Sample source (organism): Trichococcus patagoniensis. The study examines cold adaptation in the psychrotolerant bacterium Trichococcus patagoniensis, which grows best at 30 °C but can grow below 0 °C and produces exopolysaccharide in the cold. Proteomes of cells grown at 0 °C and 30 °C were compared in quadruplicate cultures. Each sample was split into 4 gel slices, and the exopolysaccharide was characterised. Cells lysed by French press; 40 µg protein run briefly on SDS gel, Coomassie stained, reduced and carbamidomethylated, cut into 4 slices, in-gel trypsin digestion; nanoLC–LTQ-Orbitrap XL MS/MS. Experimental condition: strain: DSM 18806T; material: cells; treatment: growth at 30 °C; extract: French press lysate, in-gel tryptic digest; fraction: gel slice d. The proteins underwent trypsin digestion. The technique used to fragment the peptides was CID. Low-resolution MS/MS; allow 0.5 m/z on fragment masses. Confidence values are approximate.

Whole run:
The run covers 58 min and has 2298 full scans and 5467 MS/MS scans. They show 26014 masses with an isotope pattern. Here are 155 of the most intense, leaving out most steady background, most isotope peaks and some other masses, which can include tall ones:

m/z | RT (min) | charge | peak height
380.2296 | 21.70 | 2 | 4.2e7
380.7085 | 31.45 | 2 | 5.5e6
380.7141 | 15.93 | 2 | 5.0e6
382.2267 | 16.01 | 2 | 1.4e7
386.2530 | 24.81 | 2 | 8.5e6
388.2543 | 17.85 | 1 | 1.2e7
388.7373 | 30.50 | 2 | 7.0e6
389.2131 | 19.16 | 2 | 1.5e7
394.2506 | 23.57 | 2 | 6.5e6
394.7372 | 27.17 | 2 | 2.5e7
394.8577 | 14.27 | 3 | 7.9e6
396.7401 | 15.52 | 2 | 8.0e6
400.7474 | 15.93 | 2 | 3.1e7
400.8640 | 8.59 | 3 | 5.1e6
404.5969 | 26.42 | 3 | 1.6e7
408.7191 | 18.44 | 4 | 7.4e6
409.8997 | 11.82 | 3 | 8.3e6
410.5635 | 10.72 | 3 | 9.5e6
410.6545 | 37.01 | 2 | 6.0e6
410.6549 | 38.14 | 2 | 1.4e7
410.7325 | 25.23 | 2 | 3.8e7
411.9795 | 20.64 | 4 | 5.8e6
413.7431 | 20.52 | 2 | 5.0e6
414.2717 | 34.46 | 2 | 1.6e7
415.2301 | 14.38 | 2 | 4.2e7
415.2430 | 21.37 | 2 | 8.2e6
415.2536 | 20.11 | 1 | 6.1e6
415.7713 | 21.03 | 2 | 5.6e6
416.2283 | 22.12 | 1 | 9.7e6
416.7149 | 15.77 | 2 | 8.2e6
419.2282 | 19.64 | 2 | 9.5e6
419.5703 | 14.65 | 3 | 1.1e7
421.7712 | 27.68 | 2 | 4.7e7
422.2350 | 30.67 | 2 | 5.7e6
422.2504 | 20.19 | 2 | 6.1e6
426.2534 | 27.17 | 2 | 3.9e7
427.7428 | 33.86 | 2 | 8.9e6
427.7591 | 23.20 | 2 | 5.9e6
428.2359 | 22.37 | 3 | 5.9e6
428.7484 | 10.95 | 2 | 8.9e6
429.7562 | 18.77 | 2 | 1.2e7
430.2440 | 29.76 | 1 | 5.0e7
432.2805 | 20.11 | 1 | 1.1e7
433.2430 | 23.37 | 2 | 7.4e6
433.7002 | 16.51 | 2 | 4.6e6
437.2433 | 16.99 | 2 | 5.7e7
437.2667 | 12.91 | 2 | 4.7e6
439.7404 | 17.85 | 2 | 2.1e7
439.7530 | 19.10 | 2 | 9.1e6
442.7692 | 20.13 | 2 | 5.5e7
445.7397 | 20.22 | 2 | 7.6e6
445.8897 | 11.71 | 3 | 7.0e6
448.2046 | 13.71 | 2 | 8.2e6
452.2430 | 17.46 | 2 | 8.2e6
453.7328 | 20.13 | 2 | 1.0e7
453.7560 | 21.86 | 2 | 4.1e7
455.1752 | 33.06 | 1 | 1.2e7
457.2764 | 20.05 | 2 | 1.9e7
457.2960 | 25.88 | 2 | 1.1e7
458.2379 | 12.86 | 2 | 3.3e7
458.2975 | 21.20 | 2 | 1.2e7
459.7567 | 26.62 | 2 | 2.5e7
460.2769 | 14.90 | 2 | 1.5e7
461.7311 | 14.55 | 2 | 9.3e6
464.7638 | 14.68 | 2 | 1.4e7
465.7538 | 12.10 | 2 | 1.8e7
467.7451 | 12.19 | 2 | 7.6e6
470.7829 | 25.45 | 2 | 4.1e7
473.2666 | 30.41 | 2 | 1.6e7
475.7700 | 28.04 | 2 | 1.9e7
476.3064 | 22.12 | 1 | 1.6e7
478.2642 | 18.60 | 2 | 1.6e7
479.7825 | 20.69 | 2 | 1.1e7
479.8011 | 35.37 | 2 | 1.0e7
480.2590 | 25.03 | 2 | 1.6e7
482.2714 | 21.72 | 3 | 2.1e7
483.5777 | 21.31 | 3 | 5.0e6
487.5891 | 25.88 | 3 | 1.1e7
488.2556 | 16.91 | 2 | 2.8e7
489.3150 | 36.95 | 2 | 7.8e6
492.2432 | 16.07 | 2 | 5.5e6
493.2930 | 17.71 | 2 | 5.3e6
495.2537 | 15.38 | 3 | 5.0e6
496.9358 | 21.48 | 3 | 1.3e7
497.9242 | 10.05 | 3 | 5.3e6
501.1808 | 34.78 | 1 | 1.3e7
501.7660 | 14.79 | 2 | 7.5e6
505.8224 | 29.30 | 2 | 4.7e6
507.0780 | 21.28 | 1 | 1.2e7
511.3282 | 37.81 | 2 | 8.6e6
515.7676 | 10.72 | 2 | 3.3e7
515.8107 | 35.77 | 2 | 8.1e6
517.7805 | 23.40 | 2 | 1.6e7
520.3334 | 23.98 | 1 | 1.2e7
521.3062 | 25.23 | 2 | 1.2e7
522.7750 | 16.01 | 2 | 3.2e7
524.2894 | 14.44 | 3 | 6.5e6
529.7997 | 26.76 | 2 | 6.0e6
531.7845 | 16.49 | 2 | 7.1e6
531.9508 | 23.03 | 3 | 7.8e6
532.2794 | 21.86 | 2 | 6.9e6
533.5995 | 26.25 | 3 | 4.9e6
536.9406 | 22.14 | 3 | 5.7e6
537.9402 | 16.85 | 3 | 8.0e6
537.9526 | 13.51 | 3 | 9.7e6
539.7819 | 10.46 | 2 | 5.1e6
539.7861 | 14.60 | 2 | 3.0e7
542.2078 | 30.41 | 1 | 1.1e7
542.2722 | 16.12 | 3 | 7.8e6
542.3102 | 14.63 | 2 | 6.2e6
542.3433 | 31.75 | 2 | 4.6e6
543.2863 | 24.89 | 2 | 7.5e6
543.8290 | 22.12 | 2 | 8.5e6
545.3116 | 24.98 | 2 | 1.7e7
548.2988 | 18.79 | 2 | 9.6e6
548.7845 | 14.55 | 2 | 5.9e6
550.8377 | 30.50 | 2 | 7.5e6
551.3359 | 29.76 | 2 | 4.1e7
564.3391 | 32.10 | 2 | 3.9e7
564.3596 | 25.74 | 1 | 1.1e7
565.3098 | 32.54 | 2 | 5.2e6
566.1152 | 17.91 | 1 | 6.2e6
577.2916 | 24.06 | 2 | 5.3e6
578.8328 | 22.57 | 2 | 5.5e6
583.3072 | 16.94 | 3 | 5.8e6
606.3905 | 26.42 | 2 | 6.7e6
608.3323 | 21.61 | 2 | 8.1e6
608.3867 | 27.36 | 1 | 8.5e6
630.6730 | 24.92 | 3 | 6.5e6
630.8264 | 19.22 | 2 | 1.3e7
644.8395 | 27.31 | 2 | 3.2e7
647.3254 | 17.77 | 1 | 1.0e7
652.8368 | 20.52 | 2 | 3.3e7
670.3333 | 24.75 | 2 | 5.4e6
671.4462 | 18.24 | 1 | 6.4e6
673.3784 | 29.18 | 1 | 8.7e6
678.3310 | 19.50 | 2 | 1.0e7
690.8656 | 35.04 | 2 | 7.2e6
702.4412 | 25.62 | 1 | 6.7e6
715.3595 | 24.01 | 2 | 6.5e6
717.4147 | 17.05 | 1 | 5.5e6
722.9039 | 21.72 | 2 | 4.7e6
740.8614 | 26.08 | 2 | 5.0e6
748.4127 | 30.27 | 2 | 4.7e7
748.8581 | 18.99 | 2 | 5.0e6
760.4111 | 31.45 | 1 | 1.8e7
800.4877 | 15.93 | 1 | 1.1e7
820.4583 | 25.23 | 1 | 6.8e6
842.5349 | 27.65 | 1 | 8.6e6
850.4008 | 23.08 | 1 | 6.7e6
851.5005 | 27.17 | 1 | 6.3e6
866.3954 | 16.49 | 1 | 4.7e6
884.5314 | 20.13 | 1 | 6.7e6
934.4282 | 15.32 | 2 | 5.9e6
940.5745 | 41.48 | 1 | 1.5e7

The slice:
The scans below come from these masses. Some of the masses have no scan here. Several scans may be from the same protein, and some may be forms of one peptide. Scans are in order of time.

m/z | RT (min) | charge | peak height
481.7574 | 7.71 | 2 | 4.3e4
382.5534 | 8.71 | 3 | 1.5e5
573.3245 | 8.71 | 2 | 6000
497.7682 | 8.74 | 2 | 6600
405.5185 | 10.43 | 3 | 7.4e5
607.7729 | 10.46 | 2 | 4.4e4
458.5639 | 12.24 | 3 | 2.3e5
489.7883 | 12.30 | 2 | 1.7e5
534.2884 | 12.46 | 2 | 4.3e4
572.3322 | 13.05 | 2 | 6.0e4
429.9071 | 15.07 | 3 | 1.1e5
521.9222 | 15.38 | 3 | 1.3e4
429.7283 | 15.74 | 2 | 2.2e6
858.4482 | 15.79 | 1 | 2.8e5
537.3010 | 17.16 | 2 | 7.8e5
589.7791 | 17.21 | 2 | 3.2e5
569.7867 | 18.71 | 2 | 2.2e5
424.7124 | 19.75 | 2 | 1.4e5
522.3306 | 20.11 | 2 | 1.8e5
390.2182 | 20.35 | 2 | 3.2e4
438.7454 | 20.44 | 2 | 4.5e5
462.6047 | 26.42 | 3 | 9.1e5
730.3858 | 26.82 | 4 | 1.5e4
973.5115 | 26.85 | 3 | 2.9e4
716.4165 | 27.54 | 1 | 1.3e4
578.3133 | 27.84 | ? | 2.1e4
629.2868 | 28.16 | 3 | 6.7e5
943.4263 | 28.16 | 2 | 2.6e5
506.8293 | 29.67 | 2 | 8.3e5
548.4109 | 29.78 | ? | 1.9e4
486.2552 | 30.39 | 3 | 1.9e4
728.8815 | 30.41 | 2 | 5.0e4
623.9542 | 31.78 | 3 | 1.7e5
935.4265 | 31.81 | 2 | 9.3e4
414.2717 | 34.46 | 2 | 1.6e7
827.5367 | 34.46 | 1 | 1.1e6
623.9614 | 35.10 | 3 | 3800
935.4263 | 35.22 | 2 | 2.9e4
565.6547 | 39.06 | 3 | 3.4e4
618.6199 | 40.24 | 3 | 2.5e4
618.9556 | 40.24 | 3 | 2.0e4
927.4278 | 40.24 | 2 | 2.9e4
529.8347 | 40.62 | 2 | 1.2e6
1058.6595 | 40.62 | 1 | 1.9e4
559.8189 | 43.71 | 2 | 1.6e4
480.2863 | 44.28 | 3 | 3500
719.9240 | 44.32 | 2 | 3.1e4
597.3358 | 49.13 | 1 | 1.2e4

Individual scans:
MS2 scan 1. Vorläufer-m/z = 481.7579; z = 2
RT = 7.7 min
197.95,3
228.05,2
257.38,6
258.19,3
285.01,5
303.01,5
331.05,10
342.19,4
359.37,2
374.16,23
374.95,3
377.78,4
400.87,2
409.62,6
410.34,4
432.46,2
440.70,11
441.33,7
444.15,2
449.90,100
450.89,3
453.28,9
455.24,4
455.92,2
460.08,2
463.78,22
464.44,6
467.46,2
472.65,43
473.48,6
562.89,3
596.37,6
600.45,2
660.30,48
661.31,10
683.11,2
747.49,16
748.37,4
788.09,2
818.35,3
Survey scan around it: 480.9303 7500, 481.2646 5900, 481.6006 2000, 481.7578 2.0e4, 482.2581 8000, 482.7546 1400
Proposed sequence: GSASPIM[Oxidation]KR
Confidence: high, 99%
Source protein: Large ribosomal subunit protein uL22 (rplV, A0A2T5IP96)
Fragment assignments: 449.90 [y3]; 660.30 [y5]; 331.05 [y5++]; 747.49 [y6]; 374.16 [y6++]; 818.35 [y7]; 409.62 [y7++]; 453.28 [y8++]; 197.95 [b3-H2O]; 472.65 [precursor-H2O++]; 450.89 [y3 isotope]; 661.31 [y5 isotope]; 748.37 [y6 isotope]

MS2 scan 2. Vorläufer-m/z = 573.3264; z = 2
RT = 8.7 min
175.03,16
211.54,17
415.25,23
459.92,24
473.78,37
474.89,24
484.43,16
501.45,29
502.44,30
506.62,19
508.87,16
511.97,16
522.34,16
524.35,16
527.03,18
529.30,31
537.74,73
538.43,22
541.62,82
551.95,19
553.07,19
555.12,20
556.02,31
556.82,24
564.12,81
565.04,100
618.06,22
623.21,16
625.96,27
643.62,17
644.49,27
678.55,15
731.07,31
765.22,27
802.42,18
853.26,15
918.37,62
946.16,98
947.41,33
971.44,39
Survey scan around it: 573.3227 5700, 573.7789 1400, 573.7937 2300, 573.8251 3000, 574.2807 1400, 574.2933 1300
Proposed sequence: AKGSASPIMKR
Confidence: high, 99%
Source protein: Large ribosomal subunit protein uL22 (rplV, A0A2T5IP96)
Fragment assignments: 175.03 [y1]; 644.49 [y5]; 731.07 [y6]; 802.42 [y7]; 946.16 [y9]; 473.78 [y9++]; 537.74 [y10++]; 415.25 [b5]; 502.44 [b6]; 971.44 [b10]; 529.30 [y4-H2O]; 564.12 [precursor-H2O++]

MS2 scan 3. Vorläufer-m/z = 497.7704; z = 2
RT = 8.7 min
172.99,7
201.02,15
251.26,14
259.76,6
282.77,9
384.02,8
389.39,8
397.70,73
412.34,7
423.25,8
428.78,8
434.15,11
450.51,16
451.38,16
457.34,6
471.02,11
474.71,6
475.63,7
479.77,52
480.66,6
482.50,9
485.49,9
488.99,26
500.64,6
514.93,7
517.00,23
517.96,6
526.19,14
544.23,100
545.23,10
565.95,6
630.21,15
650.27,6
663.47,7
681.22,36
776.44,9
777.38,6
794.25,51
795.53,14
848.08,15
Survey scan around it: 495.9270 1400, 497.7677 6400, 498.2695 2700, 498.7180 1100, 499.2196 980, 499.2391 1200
Proposed sequence: TVIHPENGK
Confidence: high, 98%
Source protein: DNA-directed RNA polymerase subunit beta' (rpoC, A0A2T5IJC0)
Fragment assignments: 544.23 [y5]; 681.22 [y6]; 794.25 [y7]; 397.70 [y7++]; 201.02 [b2]; 451.38 [b4]; 848.08 [b8]; 526.19 [y5-H2O]; 172.99 [a2]; 423.25 [a4]; 488.99 [precursor-H2O++]; 545.23 [y5 isotope]

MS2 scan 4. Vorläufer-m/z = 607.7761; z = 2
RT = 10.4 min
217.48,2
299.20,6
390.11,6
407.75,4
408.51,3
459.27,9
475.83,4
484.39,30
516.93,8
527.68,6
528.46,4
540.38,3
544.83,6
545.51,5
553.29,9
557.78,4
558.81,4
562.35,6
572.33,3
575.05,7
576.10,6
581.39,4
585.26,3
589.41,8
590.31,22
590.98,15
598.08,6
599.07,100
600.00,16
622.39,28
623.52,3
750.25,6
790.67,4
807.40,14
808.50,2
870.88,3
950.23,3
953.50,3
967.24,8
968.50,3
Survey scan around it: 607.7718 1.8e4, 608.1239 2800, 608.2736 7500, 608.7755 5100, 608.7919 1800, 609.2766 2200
Proposed sequence: C[Carbamidomethyl]SC[Carbamidomethyl]GKYNGIR
Confidence: high, 99%
Source protein: DNA-directed RNA polymerase subunit beta' (rpoC, A0A2T5IJC0)
Fragment assignments: 459.27 [y4]; 622.39 [y5]; 750.25 [y6]; 807.40 [y7]; 967.24 [y8]; 484.39 [y8++]; 527.68 [y9++]; 390.11 [b3-H2O]; 575.05 [b5-H2O]; 599.07 [precursor-H2O++]; 623.52 [y5 isotope]; 808.50 [y7 isotope]

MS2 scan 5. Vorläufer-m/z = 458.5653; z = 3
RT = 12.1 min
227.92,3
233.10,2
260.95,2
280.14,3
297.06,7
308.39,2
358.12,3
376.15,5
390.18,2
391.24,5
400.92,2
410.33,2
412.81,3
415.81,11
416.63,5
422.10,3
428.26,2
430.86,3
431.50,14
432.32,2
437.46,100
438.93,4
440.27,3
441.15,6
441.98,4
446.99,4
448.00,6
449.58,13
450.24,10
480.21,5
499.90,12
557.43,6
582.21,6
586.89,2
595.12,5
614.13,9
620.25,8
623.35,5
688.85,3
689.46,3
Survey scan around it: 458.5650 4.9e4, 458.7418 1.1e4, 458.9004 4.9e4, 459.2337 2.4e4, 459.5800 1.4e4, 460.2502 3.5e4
Proposed sequence: M[Oxidation]LDKM[Oxidation]KDLGYK
Confidence: high, 99%
Source protein: DNA-directed RNA polymerase subunit beta' (rpoC, A0A2T5IJC0)
Fragment assignments: 480.21 [y4]; 595.12 [y5]; 499.90 [y8++]; 376.15 [b3]; 390.18 [b6++]; 358.12 [b3-H2O]; 233.10 [a2]; 614.13 [y10++ or b10++]

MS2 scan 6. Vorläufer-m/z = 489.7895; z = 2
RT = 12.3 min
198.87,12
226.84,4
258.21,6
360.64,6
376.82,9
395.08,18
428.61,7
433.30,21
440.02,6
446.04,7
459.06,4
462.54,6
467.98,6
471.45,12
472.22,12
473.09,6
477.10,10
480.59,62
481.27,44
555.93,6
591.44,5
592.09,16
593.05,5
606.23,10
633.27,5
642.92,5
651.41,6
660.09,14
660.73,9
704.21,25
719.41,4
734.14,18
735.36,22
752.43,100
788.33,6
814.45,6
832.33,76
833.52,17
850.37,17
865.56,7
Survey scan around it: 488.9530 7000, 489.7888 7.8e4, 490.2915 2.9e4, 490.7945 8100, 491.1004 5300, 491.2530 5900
Proposed sequence: LIGRYTQK
Confidence: medium, 80%
Also possible: anything else - very low, 20%
Source protein: DNA-directed RNA polymerase subunit beta' (rpoC, A0A2T5IJC0), if the peptide is right
Fragment assignments: 752.43 [y6]; 376.82 [y6++]; 865.56 [y7]; 433.30 [y7++]; 440.02 [b4]; 704.21 [b6]; 832.33 [b7]; 735.36 [y6-NH3]; 814.45 [b7-H2O]; 198.87 [a2]; 480.59 [precursor-H2O++]; 833.52 [b7 isotope]

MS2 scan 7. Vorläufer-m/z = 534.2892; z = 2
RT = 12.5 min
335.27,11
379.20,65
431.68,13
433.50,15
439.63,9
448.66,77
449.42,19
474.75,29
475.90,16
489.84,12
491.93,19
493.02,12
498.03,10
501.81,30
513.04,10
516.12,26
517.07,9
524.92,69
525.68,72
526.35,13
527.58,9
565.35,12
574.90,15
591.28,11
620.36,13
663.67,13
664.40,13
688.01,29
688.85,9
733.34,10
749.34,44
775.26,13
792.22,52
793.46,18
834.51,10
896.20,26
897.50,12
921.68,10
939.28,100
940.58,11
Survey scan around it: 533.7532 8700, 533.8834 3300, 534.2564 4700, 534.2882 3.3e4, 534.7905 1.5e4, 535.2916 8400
Proposed sequence: KFQVTETSK
Confidence: fairly high, 95%
Source protein: DNA-directed RNA polymerase subunit beta' (rpoC, A0A2T5IJC0)
Fragment assignments: 335.27 [y3]; 664.40 [y6]; 792.22 [y7]; 939.28 [y8]; 733.34 [b6]; 775.26 [y7-NH3]; 524.92 [precursor-H2O++]

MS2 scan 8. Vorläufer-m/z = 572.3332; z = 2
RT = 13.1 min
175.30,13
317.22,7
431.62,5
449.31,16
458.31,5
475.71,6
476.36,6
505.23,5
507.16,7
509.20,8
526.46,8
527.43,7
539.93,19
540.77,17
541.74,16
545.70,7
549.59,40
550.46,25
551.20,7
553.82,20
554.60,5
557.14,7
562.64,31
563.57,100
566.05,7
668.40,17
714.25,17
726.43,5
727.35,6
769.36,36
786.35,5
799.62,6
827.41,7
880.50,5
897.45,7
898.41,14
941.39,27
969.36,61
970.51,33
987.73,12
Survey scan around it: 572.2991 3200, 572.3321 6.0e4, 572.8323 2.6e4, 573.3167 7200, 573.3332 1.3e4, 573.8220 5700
Proposed sequence: ASAQTVRIAAR
Confidence: low, 60%
Also possible: anything else - low, 40%
Source protein: Large ribosomal subunit protein uL22 (rplV, A0A2T5IP96), if the peptide is right
Fragment assignments: 175.30 [y1]; 317.22 [y3]; 786.35 [y7]; 714.25 [b7]; 827.41 [b8]; 898.41 [b9]; 969.36 [b10]; 668.40 [y6-NH3]; 769.36 [y7-NH3]; 897.45 [y8-NH3]; 880.50 [b9-H2O]; 941.39 [a10]; 563.57 [precursor-H2O++]; 970.51 [b10 isotope]

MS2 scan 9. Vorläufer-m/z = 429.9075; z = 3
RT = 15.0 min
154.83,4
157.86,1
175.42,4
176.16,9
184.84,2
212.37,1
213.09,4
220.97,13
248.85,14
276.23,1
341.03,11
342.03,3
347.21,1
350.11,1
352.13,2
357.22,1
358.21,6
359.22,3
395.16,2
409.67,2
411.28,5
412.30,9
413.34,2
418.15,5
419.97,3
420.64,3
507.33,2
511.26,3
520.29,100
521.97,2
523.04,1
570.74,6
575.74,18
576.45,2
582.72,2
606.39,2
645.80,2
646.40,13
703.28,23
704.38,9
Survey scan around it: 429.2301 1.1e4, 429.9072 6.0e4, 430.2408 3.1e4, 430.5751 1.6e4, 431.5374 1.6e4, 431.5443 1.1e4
Proposed sequence: FTPRGASPVVEK
Confidence: fairly high, 90%
Source protein: Large ribosomal subunit protein uL22 (rplV, A0A2T5IP96)
Fragment assignments: 520.29 [y10++]; 570.74 [y11++]; 358.21 [y3-NH3]; 511.26 [y10-H2O++]; 220.97 [a2]

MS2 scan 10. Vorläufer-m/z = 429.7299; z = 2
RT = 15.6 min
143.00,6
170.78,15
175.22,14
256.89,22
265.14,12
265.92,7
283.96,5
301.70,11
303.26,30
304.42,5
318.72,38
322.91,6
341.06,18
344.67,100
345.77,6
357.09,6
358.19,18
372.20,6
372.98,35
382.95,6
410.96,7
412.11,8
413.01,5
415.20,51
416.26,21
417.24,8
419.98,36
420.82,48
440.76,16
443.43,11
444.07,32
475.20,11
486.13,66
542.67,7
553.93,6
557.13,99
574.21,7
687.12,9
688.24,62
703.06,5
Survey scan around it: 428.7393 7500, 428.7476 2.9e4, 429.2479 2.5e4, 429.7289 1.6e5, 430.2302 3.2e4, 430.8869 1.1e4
Proposed sequence: GLMAAPNGK
Confidence: high, 99%
Source protein: DNA-directed RNA polymerase subunit beta' (rpoC, A0A2T5IJC0)
Fragment assignments: 415.20 [y4]; 486.13 [y5]; 557.13 [y6]; 688.24 [y7]; 344.67 [y7++]; 170.78 [b2]; 372.98 [b4]; 444.07 [b5]; 283.96 [b3-H2O]; 143.00 [a2]; 420.82 [precursor-H2O++]

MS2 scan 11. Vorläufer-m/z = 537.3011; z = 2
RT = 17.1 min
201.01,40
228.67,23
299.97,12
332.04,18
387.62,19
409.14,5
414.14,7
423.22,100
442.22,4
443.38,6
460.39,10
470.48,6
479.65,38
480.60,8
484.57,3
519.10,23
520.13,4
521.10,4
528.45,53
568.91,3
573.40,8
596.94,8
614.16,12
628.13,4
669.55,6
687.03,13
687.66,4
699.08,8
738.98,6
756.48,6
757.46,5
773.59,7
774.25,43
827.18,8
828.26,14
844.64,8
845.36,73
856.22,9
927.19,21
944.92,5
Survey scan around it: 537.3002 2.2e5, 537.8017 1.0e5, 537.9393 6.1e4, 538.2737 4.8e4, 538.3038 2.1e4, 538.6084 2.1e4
Proposed sequence: DIASNIKNAK
Confidence: high, 99%
Source protein: DNA-directed RNA polymerase subunit beta' (rpoC, A0A2T5IJC0)
Fragment assignments: 332.04 [y3]; 460.39 [y4]; 573.40 [y5]; 687.03 [y6]; 774.25 [y7]; 387.62 [y7++]; 845.36 [y8]; 423.22 [y8++]; 479.65 [y9++]; 228.67 [b2]; 299.97 [b3]; 614.16 [b6]; 856.22 [b8]; 927.19 [b9]; 442.22 [y4-H2O]; 827.18 [y8-H2O]; 414.14 [y8-H2O++]; 201.01 [a2]; 828.26 [y8-NH3 or a8]; 528.45 [precursor-H2O++]

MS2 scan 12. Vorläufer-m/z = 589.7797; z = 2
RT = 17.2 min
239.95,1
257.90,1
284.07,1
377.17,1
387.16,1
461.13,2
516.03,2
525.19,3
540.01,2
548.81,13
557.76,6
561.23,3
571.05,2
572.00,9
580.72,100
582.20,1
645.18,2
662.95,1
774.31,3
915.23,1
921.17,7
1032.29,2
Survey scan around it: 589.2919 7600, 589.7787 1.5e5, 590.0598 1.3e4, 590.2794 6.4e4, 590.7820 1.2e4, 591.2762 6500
Proposed sequence: no reliable match

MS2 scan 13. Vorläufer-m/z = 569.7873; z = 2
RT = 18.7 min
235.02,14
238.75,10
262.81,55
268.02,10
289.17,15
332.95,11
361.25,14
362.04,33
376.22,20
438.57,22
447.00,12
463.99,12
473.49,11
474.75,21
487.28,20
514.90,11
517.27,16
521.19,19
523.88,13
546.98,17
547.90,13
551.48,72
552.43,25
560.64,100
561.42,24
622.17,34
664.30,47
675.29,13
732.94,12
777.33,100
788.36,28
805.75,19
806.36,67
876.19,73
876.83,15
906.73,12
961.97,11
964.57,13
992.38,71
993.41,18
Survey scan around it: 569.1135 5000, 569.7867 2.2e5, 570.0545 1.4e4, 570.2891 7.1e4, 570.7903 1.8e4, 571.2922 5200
Proposed sequence: VYVIC[Carbamidomethyl]QSGGR
Confidence: high, 99%
Source protein: Rhodanese-related sulfurtransferase (C8U37_10399, A0A2T5IPG2)
Fragment assignments: 289.17 [y3]; 376.22 [y4]; 664.30 [y6]; 332.95 [y6++]; 777.33 [y7]; 876.19 [y8]; 362.04 [b3]; 964.57 [b9]; 487.28 [y5-NH3]; 235.02 [a2]; 560.64 [precursor-H2O++]

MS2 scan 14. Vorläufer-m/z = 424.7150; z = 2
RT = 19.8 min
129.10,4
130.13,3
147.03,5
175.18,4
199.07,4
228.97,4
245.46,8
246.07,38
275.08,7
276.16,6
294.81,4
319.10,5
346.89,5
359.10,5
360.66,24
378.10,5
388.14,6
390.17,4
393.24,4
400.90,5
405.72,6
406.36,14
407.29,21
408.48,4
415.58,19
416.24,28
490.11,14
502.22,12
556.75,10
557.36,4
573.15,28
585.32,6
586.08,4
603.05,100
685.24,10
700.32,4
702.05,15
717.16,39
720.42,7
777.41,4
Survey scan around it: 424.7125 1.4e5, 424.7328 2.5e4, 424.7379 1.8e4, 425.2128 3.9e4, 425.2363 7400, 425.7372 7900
Proposed sequence: MNIEDVK
Confidence: medium, 75%
Also possible: anything else - very low, 25%
Source protein: Biotin carboxyl carrier protein of acetyl-CoA carboxylase (C8U37_10973, A0A2T5IKE8), if the peptide is right
Fragment assignments: 147.03 [y1]; 490.11 [y4]; 245.46 [y4++]; 717.16 [y6]; 702.05 [b6]; 129.10 [y1-H2O]; 700.32 [y6-NH3]; 685.24 [b6-NH3]; 246.07 [y2 or b2]; 603.05 [y5 or b5]; 415.58 [precursor-H2O++]

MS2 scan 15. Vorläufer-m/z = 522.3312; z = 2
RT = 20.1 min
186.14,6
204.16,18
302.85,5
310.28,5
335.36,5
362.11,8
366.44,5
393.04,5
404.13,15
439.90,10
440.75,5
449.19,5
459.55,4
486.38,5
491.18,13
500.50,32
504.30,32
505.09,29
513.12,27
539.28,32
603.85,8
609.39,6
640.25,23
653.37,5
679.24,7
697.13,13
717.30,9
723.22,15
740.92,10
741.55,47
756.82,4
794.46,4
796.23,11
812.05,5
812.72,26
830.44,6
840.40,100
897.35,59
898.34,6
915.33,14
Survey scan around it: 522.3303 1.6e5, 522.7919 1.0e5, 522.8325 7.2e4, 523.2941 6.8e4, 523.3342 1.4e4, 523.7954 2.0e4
Proposed sequence: GRLLVTTVGK
Confidence: high, 99%
Source protein: DNA-directed RNA polymerase subunit beta' (rpoC, A0A2T5IJC0)
Fragment assignments: 204.16 [y2]; 404.13 [y4]; 717.30 [y7]; 830.44 [y8]; 539.28 [b5]; 640.25 [b6]; 741.55 [b7]; 840.40 [b8]; 897.35 [b9]; 723.22 [b7-H2O]; 513.12 [precursor-H2O++]; 898.34 [b9 isotope]

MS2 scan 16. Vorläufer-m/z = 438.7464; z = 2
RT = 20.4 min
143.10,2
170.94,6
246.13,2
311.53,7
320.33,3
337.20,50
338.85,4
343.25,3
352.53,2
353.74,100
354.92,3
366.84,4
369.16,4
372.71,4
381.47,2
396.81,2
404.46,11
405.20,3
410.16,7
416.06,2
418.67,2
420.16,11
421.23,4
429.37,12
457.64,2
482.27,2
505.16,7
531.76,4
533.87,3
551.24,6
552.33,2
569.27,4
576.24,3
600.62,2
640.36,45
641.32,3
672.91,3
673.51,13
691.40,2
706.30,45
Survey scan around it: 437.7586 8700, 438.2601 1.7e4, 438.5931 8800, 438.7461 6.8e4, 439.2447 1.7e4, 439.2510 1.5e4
Proposed sequence: no confident match

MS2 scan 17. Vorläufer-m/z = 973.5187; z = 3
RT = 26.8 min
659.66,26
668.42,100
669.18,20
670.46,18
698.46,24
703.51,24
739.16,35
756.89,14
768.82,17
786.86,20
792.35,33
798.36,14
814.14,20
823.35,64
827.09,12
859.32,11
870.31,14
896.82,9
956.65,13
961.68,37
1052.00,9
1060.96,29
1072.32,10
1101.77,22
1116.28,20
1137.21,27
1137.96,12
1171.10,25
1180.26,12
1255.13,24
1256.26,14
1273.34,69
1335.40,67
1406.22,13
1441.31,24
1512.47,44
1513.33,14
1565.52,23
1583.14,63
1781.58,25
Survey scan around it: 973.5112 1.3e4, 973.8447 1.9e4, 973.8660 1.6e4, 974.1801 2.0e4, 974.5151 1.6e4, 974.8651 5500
Proposed sequence: LVQSNQQSSDSVPAAAPTPAVTAPVQNIK
Confidence: fairly high, 90%
Source protein: Biotin carboxyl carrier protein of acetyl-CoA carboxylase (C8U37_10973, A0A2T5IKE8)
Fragment assignments: 870.31 [y8]; 1137.21 [y11]; 1335.40 [y13]; 668.42 [y13++]; 703.51 [y14++]; 739.16 [y15++]; 823.35 [y17++]; 1060.96 [y22++]; 798.36 [b7]; 1273.34 [b12]; 1441.31 [b14]; 1512.47 [b15]; 756.89 [b15++]; 792.35 [b16++]; 1781.58 [b18]; 1052.00 [y22-H2O++]; 1565.52 [b16-H2O]; 1101.77 [b23-H2O++]; 1513.33 [b15 isotope]

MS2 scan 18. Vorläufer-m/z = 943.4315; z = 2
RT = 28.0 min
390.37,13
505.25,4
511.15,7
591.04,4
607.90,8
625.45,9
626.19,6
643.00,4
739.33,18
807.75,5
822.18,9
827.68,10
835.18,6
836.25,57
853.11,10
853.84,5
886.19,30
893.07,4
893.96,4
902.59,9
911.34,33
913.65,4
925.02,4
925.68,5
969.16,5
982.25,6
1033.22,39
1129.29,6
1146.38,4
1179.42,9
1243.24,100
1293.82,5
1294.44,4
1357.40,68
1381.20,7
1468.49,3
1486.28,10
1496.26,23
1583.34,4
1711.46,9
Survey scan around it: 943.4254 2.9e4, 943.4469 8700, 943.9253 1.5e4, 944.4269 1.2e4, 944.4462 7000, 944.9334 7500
Proposed sequence: TLGQENPIFM[Oxidation]M[Oxidation]SDSGAR
Confidence: high, 99%
Source protein: DNA-directed RNA polymerase subunit beta' (rpoC, A0A2T5IJC0)
Fragment assignments: 739.33 [y7]; 886.19 [y8]; 1033.22 [y9]; 1146.38 [y10]; 1243.24 [y11]; 1357.40 [y12]; 1486.28 [y13]; 807.75 [y14++]; 836.25 [y15++]; 643.00 [b6]; 853.11 [b8]; 1294.44 [b11]; 1381.20 [b12]; 1496.26 [b13]; 1583.34 [b14]; 1711.46 [b16]; 511.15 [b5-H2O]; 626.19 [b6-NH3]; 835.18 [b8-H2O]; 982.25 [b9-H2O]; 827.68 [y15-H2O++ or y15-NH3++]

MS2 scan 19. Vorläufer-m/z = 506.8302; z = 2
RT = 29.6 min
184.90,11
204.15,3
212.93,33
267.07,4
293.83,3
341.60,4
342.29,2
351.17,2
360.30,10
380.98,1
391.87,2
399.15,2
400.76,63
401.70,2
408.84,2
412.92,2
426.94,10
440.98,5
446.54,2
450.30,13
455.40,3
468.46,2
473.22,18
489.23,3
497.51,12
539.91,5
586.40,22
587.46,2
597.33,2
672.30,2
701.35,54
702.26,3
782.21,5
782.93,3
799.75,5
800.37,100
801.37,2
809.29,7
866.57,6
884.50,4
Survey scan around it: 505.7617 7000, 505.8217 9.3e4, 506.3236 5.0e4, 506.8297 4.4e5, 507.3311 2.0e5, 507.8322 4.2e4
Proposed sequence: LVVDLIRGK
Confidence: high, 99%
Source protein: Large ribosomal subunit protein uL22 (rplV, A0A2T5IP96)
Fragment assignments: 204.15 [y2]; 360.30 [y3]; 473.22 [y4]; 586.40 [y5]; 293.83 [y5++]; 701.35 [y6]; 800.37 [y7]; 400.76 [y7++]; 450.30 [y8++]; 212.93 [b2]; 426.94 [b4]; 809.29 [b7]; 866.57 [b8]; 184.90 [a2]; 497.51 [precursor-H2O++]; 587.46 [y5 isotope]; 702.26 [y6 isotope]; 801.37 [y7 isotope]

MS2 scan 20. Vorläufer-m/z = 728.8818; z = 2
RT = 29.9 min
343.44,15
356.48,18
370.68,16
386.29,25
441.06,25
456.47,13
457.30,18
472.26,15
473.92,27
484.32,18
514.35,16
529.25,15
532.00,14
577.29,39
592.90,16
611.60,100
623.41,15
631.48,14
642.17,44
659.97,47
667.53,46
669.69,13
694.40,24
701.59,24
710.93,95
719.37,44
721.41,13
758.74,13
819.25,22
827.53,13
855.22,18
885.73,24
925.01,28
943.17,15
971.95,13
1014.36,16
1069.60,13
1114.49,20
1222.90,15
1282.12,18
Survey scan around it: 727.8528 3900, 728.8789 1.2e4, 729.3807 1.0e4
Proposed sequence: SFPDNVVIAGNPAR
Confidence: fairly high, 90%
Source protein: Acetyltransferase (C8U37_12418, A0A2T5IBB2)
Fragment assignments: 343.44 [y3]; 457.30 [y4]; 514.35 [y5]; 611.60 [y12++]; 659.97 [b6]; 1114.49 [b11]; 642.17 [b6-H2O]

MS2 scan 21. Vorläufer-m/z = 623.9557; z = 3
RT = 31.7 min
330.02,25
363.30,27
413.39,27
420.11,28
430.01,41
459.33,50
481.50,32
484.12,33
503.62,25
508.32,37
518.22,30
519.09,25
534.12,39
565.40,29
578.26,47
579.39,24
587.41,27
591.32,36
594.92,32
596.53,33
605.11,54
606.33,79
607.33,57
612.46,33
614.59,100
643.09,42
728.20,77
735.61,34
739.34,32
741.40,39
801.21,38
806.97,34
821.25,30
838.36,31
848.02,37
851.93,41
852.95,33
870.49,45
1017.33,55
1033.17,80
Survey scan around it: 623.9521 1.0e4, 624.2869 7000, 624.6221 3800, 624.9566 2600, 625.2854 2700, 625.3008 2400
Relative to scan 18, this peptide measures about 16.00 Da lighter. Recurring here: that scan's b6 and y7. Moved by the same mass: that scan's y9 to 1017.33.
Proposed sequence: TLGQENPIFMM[Oxidation]SDSGAR
Confidence: fairly high, 85%
Also possible: TLGQENPIFM[Oxidation]MSDSGAR - very low, 5%
The fragments leave the site open.
Source protein: DNA-directed RNA polymerase subunit beta' (rpoC, A0A2T5IJC0)
Fragment assignments (best match): 739.34 [y7]; 1017.33 [y9]; 614.59 [y11++]; 735.61 [y13++]; 643.09 [b6]

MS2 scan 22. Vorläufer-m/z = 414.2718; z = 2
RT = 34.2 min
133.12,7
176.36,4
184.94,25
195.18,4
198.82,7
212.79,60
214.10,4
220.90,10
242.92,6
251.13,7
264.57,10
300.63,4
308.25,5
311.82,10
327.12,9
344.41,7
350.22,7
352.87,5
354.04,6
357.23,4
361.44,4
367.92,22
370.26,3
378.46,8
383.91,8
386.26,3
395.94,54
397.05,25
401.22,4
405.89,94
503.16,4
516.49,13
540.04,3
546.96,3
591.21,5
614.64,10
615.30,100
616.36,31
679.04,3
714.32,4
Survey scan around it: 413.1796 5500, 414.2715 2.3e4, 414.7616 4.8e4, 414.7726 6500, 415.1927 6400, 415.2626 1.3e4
Relative to scan 19, the neutral mass is about 185.12 Da lighter. Recurring here: scan 19's b2. Moved by the same mass: that scan's y5 to 401.22 (y3 here), y7 to 615.30 (y5 here).
Proposed sequence: LVVDLIR
Confidence: fairly high, 95%
Source protein: Large ribosomal subunit protein uL22 (rplV, A0A2T5IP96)
Fragment assignments: 401.22 [y3]; 615.30 [y5]; 714.32 [y6]; 212.79 [b2]; 311.82 [b3]; 540.04 [b5]; 184.94 [a2]; 405.89 [precursor-NH3++]; 616.36 [y5 isotope]

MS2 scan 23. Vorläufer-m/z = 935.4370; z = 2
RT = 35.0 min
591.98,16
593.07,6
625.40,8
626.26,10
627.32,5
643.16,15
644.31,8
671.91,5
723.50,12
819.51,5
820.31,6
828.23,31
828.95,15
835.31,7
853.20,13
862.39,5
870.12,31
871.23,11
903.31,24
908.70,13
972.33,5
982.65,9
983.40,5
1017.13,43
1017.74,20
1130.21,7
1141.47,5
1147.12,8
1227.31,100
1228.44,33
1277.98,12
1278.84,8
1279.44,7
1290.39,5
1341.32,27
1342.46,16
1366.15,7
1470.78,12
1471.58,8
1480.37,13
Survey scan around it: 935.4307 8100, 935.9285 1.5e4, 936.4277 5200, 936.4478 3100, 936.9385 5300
Against scan 18, the neutral mass is about 15.99 Da lighter. The peaks in common include scan 18's b6 and b8. Moved by the same mass: that scan's b13 to 1480.37, y8 to 870.12, y9 to 1017.13, y11 to 1227.31, y12 to 1341.32.
Proposed sequence: TLGQENPIFM[Oxidation]MSDSGAR
Confidence: medium, 75%
Also possible: TLGQENPIFMM[Oxidation]SDSGAR - very low, 15%
The fragments leave the site open.
Source protein: DNA-directed RNA polymerase subunit beta' (rpoC, A0A2T5IJC0)
Fragment assignments (best match): 591.98 [y6]; 870.12 [y8]; 1017.13 [y9]; 1227.31 [y11]; 1341.32 [y12]; 828.23 [y15++]; 643.16 [b6]; 853.20 [b8]; 1147.12 [b10]; 1480.37 [b13]; 626.26 [b6-NH3]; 835.31 [b8-H2O]; 972.33 [a9]; 593.07 [y6 isotope]; 644.31 [b6 isotope]; 871.23 [y8 isotope]; 1228.44 [y11 isotope]; 1342.46 [y12 isotope]

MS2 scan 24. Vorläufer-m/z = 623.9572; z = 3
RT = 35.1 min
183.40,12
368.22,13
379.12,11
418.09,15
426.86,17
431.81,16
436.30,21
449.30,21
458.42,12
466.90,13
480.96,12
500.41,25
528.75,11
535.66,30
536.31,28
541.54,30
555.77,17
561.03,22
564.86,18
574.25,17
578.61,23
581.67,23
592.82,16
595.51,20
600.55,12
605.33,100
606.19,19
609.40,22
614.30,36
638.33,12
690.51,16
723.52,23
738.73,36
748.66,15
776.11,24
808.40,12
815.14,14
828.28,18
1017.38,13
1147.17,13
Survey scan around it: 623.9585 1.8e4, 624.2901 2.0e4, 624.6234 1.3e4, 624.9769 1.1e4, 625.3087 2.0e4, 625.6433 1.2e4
Proposed sequence: TLGQENPIFM[Oxidation]MSDSGAR
Confidence: medium, 80%
Also possible: TLGQENPIFMM[Oxidation]SDSGAR - very low, 10%
The fragments leave the site open.
Source protein: DNA-directed RNA polymerase subunit beta' (rpoC, A0A2T5IJC0)
Fragment assignments (best match): 1017.38 [y9]; 614.30 [y11++]; 828.28 [y15++]; 605.33 [y11-H2O++]; 574.25 [b10++ or y6-H2O]; 723.52 [y7 or b7-NH3]

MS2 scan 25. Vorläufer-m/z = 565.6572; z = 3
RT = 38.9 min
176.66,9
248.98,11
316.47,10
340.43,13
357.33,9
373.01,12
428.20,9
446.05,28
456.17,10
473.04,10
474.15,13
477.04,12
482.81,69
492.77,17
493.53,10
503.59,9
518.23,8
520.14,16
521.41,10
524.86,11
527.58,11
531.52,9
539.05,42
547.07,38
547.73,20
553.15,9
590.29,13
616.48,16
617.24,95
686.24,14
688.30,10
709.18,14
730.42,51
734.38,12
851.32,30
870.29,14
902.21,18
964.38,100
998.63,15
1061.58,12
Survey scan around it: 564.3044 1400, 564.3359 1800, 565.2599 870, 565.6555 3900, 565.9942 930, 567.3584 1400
Proposed sequence: LLDLNAPNIIVQNEK at M+1
Confidence: fairly high, 90%
Source protein: DNA-directed RNA polymerase subunit beta' (rpoC, A0A2T5IJC0)
Fragment assignments: 518.23 [y4]; 617.24 [y5]; 730.42 [y6]; 527.58 [y9++]; 734.38 [y13++]; 851.32 [b8]; 964.38 [b9]; 482.81 [b9++]; 539.05 [b10++]; 373.01 [y3-NH3]

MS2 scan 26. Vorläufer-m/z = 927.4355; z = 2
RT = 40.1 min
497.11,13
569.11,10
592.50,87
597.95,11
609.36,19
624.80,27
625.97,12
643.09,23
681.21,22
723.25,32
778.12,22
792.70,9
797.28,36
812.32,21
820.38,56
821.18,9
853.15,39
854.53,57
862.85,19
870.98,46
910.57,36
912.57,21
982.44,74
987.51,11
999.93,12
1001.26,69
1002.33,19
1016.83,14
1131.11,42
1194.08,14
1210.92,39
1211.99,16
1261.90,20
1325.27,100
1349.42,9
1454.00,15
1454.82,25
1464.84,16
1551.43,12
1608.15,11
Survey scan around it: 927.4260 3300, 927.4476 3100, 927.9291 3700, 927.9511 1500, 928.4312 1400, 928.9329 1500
Relative to scan 21, the neutral mass is about 15.99 Da lighter. Recurring here: that scan's b6. Shifted by that mass: scan 21's y7 to 723.25, y9 to 1001.26.
Proposed sequence: TLGQENPIFMMSDSGAR
Confidence: high, 99%
Source protein: DNA-directed RNA polymerase subunit beta' (rpoC, A0A2T5IJC0)
Fragment assignments: 723.25 [y7]; 854.53 [y8]; 1001.26 [y9]; 1325.27 [y12]; 820.38 [y15++]; 643.09 [b6]; 853.15 [b8]; 1349.42 [b12]; 1551.43 [b14]; 982.44 [b9-H2O]; 1002.33 [y9 isotope]

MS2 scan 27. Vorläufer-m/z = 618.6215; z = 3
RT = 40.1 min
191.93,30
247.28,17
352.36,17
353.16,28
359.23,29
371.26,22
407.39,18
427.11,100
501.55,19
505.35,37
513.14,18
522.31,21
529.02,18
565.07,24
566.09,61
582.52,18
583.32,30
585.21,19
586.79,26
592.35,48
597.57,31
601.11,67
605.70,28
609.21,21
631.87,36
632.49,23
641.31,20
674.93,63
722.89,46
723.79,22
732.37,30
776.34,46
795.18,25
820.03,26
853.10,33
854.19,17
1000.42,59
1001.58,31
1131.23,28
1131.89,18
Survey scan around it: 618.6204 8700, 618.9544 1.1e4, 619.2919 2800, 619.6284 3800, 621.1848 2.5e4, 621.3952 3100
Proposed sequence: TLGQENPIFMMSDSGAR
Confidence: fairly high, 90%
Source protein: DNA-directed RNA polymerase subunit beta' (rpoC, A0A2T5IJC0)
Fragment assignments: 505.35 [y5]; 592.35 [y6]; 501.55 [y9++]; 529.02 [b5]; 427.11 [b8++]; 1000.42 [b9]; 1131.23 [b10]; 566.09 [b10++]; 631.87 [b11++]; 776.34 [b14++]; 1001.58 [b9 isotope]

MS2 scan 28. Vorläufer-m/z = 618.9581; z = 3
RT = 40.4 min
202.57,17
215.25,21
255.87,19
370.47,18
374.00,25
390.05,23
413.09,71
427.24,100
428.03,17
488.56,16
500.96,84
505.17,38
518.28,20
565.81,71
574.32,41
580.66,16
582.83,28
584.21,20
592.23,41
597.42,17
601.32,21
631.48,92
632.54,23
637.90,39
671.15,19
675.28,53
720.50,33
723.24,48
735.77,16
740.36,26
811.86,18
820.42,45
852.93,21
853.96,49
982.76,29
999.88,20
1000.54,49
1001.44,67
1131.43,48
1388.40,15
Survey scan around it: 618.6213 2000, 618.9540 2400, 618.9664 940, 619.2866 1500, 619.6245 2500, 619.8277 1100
Proposed sequence: TLGQENPIFMMSDSGAR at M+1
Confidence: high, 99%
Source protein: DNA-directed RNA polymerase subunit beta' (rpoC, A0A2T5IJC0)
Fragment assignments: 390.05 [y4]; 505.17 [y5]; 592.23 [y6]; 723.24 [y7]; 1001.44 [y9]; 820.42 [y15++]; 215.25 [b2]; 740.36 [b7]; 427.24 [b8++]; 1000.54 [b9]; 500.96 [b9++]; 1131.43 [b10]; 631.48 [b11++]; 675.28 [b12++]; 597.42 [y11-H2O++]; 811.86 [y15-NH3++ or y15-H2O++]

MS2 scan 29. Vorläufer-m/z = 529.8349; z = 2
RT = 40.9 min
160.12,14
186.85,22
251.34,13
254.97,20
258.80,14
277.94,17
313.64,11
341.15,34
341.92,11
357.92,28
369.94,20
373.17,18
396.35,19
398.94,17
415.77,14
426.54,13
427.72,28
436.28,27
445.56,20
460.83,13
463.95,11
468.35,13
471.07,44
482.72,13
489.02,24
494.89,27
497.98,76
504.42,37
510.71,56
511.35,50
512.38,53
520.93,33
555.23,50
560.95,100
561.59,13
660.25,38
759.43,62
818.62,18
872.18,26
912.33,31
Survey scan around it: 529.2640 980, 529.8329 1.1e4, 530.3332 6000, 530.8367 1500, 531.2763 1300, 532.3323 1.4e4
Proposed sequence: SVIVVGPFLK
Confidence: high, 99%
Source protein: DNA-directed RNA polymerase subunit beta' (rpoC, A0A2T5IJC0)
Fragment assignments: 560.95 [y5]; 660.25 [y6]; 759.43 [y7]; 872.18 [y8]; 186.85 [b2]; 398.94 [b4]; 497.98 [b5]; 555.23 [b6]; 912.33 [b9]; 520.93 [precursor-H2O++]

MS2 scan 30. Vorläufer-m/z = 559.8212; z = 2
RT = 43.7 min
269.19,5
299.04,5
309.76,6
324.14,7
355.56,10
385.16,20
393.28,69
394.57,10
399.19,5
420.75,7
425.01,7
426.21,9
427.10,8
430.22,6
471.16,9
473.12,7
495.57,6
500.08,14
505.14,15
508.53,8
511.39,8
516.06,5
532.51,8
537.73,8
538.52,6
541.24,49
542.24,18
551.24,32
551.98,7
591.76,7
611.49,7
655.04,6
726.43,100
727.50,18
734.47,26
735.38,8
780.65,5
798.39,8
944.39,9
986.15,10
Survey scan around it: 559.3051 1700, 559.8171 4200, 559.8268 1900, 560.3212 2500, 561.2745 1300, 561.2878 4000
Proposed sequence: RLDILDAFR
Confidence: high, 99%
Source protein: DNA-directed RNA polymerase subunit beta' (rpoC, A0A2T5IJC0)
Fragment assignments: 393.28 [y3]; 734.47 [y6]; 385.16 [b3]; 611.49 [b5]; 726.43 [b6]; 944.39 [b8]; 780.65 [b7-NH3]; 551.24 [precursor-H2O++]; 727.50 [b6 isotope]; 735.38 [y6 isotope]

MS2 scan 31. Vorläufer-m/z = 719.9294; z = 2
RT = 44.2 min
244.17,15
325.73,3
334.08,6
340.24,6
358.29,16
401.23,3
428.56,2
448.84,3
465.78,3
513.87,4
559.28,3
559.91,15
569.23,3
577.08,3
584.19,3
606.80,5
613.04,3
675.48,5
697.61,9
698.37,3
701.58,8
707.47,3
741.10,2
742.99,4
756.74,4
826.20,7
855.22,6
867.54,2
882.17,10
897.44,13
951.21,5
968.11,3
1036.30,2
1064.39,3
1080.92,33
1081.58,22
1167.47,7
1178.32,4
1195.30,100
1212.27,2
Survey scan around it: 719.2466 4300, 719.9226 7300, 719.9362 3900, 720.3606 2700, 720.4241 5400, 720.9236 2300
Proposed sequence: LLMLAAQNILNPK
Confidence: high, 99%
Source protein: DNA-directed RNA polymerase subunit beta' (rpoC, A0A2T5IJC0)
Fragment assignments: 244.17 [y2]; 584.19 [y5]; 897.44 [y8]; 606.80 [y11++]; 855.22 [b8]; 1195.30 [b11]; 358.29 [y3 or b3]; 1081.58 [y10 or b10]

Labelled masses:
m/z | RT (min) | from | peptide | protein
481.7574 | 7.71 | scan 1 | GSASPIM[Oxidation]KR | rplV
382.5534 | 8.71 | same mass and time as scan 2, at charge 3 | AKGSASPIMKR | rplV
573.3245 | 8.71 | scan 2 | AKGSASPIMKR | rplV
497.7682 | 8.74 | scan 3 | TVIHPENGK | rpoC
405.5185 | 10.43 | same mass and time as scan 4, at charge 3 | C[Carbamidomethyl]SC[Carbamidomethyl]GKYNGIR | rpoC
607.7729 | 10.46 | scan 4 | C[Carbamidomethyl]SC[Carbamidomethyl]GKYNGIR | rpoC
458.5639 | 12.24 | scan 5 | M[Oxidation]LDKM[Oxidation]KDLGYK | rpoC
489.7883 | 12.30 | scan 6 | LIGRYTQK (uncertain) | rpoC, if the peptide is right
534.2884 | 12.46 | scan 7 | KFQVTETSK | rpoC
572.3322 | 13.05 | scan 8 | ASAQTVRIAAR (uncertain) | rplV, if the peptide is right
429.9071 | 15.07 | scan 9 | FTPRGASPVVEK | rplV
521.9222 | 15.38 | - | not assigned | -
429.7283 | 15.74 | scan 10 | GLMAAPNGK | rpoC
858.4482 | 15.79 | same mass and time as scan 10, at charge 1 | GLMAAPNGK | rpoC
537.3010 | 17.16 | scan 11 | DIASNIKNAK | rpoC
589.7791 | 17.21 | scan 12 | not assigned | -
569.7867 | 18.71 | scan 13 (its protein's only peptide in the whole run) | VYVIC[Carbamidomethyl]QSGGR | Rhodanese-related sulfurtransferase (A0A2T5IPG2) (rests on one peptide)
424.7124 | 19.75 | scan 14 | MNIEDVK (uncertain) | Biotin carboxyl carrier protein of acetyl-CoA carboxylase (A0A2T5IKE8), if the peptide is right
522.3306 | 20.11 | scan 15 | GRLLVTTVGK | rpoC
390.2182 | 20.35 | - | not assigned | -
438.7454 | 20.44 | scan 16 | not assigned | -
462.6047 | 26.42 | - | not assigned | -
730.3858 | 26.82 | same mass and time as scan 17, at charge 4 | LVQSNQQSSDSVPAAAPTPAVTAPVQNIK | Biotin carboxyl carrier protein of acetyl-CoA carboxylase (A0A2T5IKE8)
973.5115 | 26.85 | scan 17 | LVQSNQQSSDSVPAAAPTPAVTAPVQNIK | Biotin carboxyl carrier protein of acetyl-CoA carboxylase (A0A2T5IKE8)
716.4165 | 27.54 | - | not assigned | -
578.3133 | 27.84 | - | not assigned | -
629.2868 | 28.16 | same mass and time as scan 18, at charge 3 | TLGQENPIFM[Oxidation]M[Oxidation]SDSGAR | rpoC
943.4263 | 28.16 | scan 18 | TLGQENPIFM[Oxidation]M[Oxidation]SDSGAR | rpoC
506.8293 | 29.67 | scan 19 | LVVDLIRGK | rplV
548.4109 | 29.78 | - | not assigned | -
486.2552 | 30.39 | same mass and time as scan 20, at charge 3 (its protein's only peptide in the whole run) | SFPDNVVIAGNPAR | Acetyltransferase (A0A2T5IBB2) (rests on one peptide)
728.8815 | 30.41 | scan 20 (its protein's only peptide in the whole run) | SFPDNVVIAGNPAR | Acetyltransferase (A0A2T5IBB2) (rests on one peptide)
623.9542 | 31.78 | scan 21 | TLGQENPIFMM[Oxidation]SDSGAR (site uncertain) | rpoC
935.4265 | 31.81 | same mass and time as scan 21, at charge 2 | TLGQENPIFMM[Oxidation]SDSGAR (site uncertain) | rpoC
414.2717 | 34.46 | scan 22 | LVVDLIR | rplV
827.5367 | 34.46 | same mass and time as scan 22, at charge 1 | LVVDLIR | rplV
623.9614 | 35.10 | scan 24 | TLGQENPIFM[Oxidation]MSDSGAR (site uncertain) | rpoC
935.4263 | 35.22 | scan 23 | TLGQENPIFM[Oxidation]MSDSGAR (site uncertain) | rpoC
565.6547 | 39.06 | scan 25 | LLDLNAPNIIVQNEK at M+1 | rpoC
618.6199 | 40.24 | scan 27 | TLGQENPIFMMSDSGAR | rpoC
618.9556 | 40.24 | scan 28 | TLGQENPIFMMSDSGAR at M+1 | rpoC
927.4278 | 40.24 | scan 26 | TLGQENPIFMMSDSGAR | rpoC
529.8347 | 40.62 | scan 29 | SVIVVGPFLK | rpoC
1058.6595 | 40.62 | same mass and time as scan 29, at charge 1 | SVIVVGPFLK | rpoC
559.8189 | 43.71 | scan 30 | RLDILDAFR | rpoC
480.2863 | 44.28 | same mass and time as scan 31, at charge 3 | LLMLAAQNILNPK | rpoC
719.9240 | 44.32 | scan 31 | LLMLAAQNILNPK | rpoC
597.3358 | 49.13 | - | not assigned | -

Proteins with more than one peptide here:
- Scans 1, 2, 9, 19 and 22: 5 peptides of Large ribosomal subunit protein uL22 (rplV, A0A2T5IP96). These scans cover residues 24-32, 43-54 and 94-104 of its 118 residues. Scan 8 may belong here too.
- Scans 3, 4, 5, 7, 10, 11, 15, 18, 21, 23, 24, 25, 26, 27, 28, 29, 30 and 31: 12 peptides of DNA-directed RNA polymerase subunit beta' (rpoC, A0A2T5IJC0). These scans cover residues 60-69, 209-217, 271-285, 342-351, 378-387, 471-483, 555-564, 630-649, 719-735, 749-757 and 851-859 of its 1214 residues. Scan 6 may belong here too.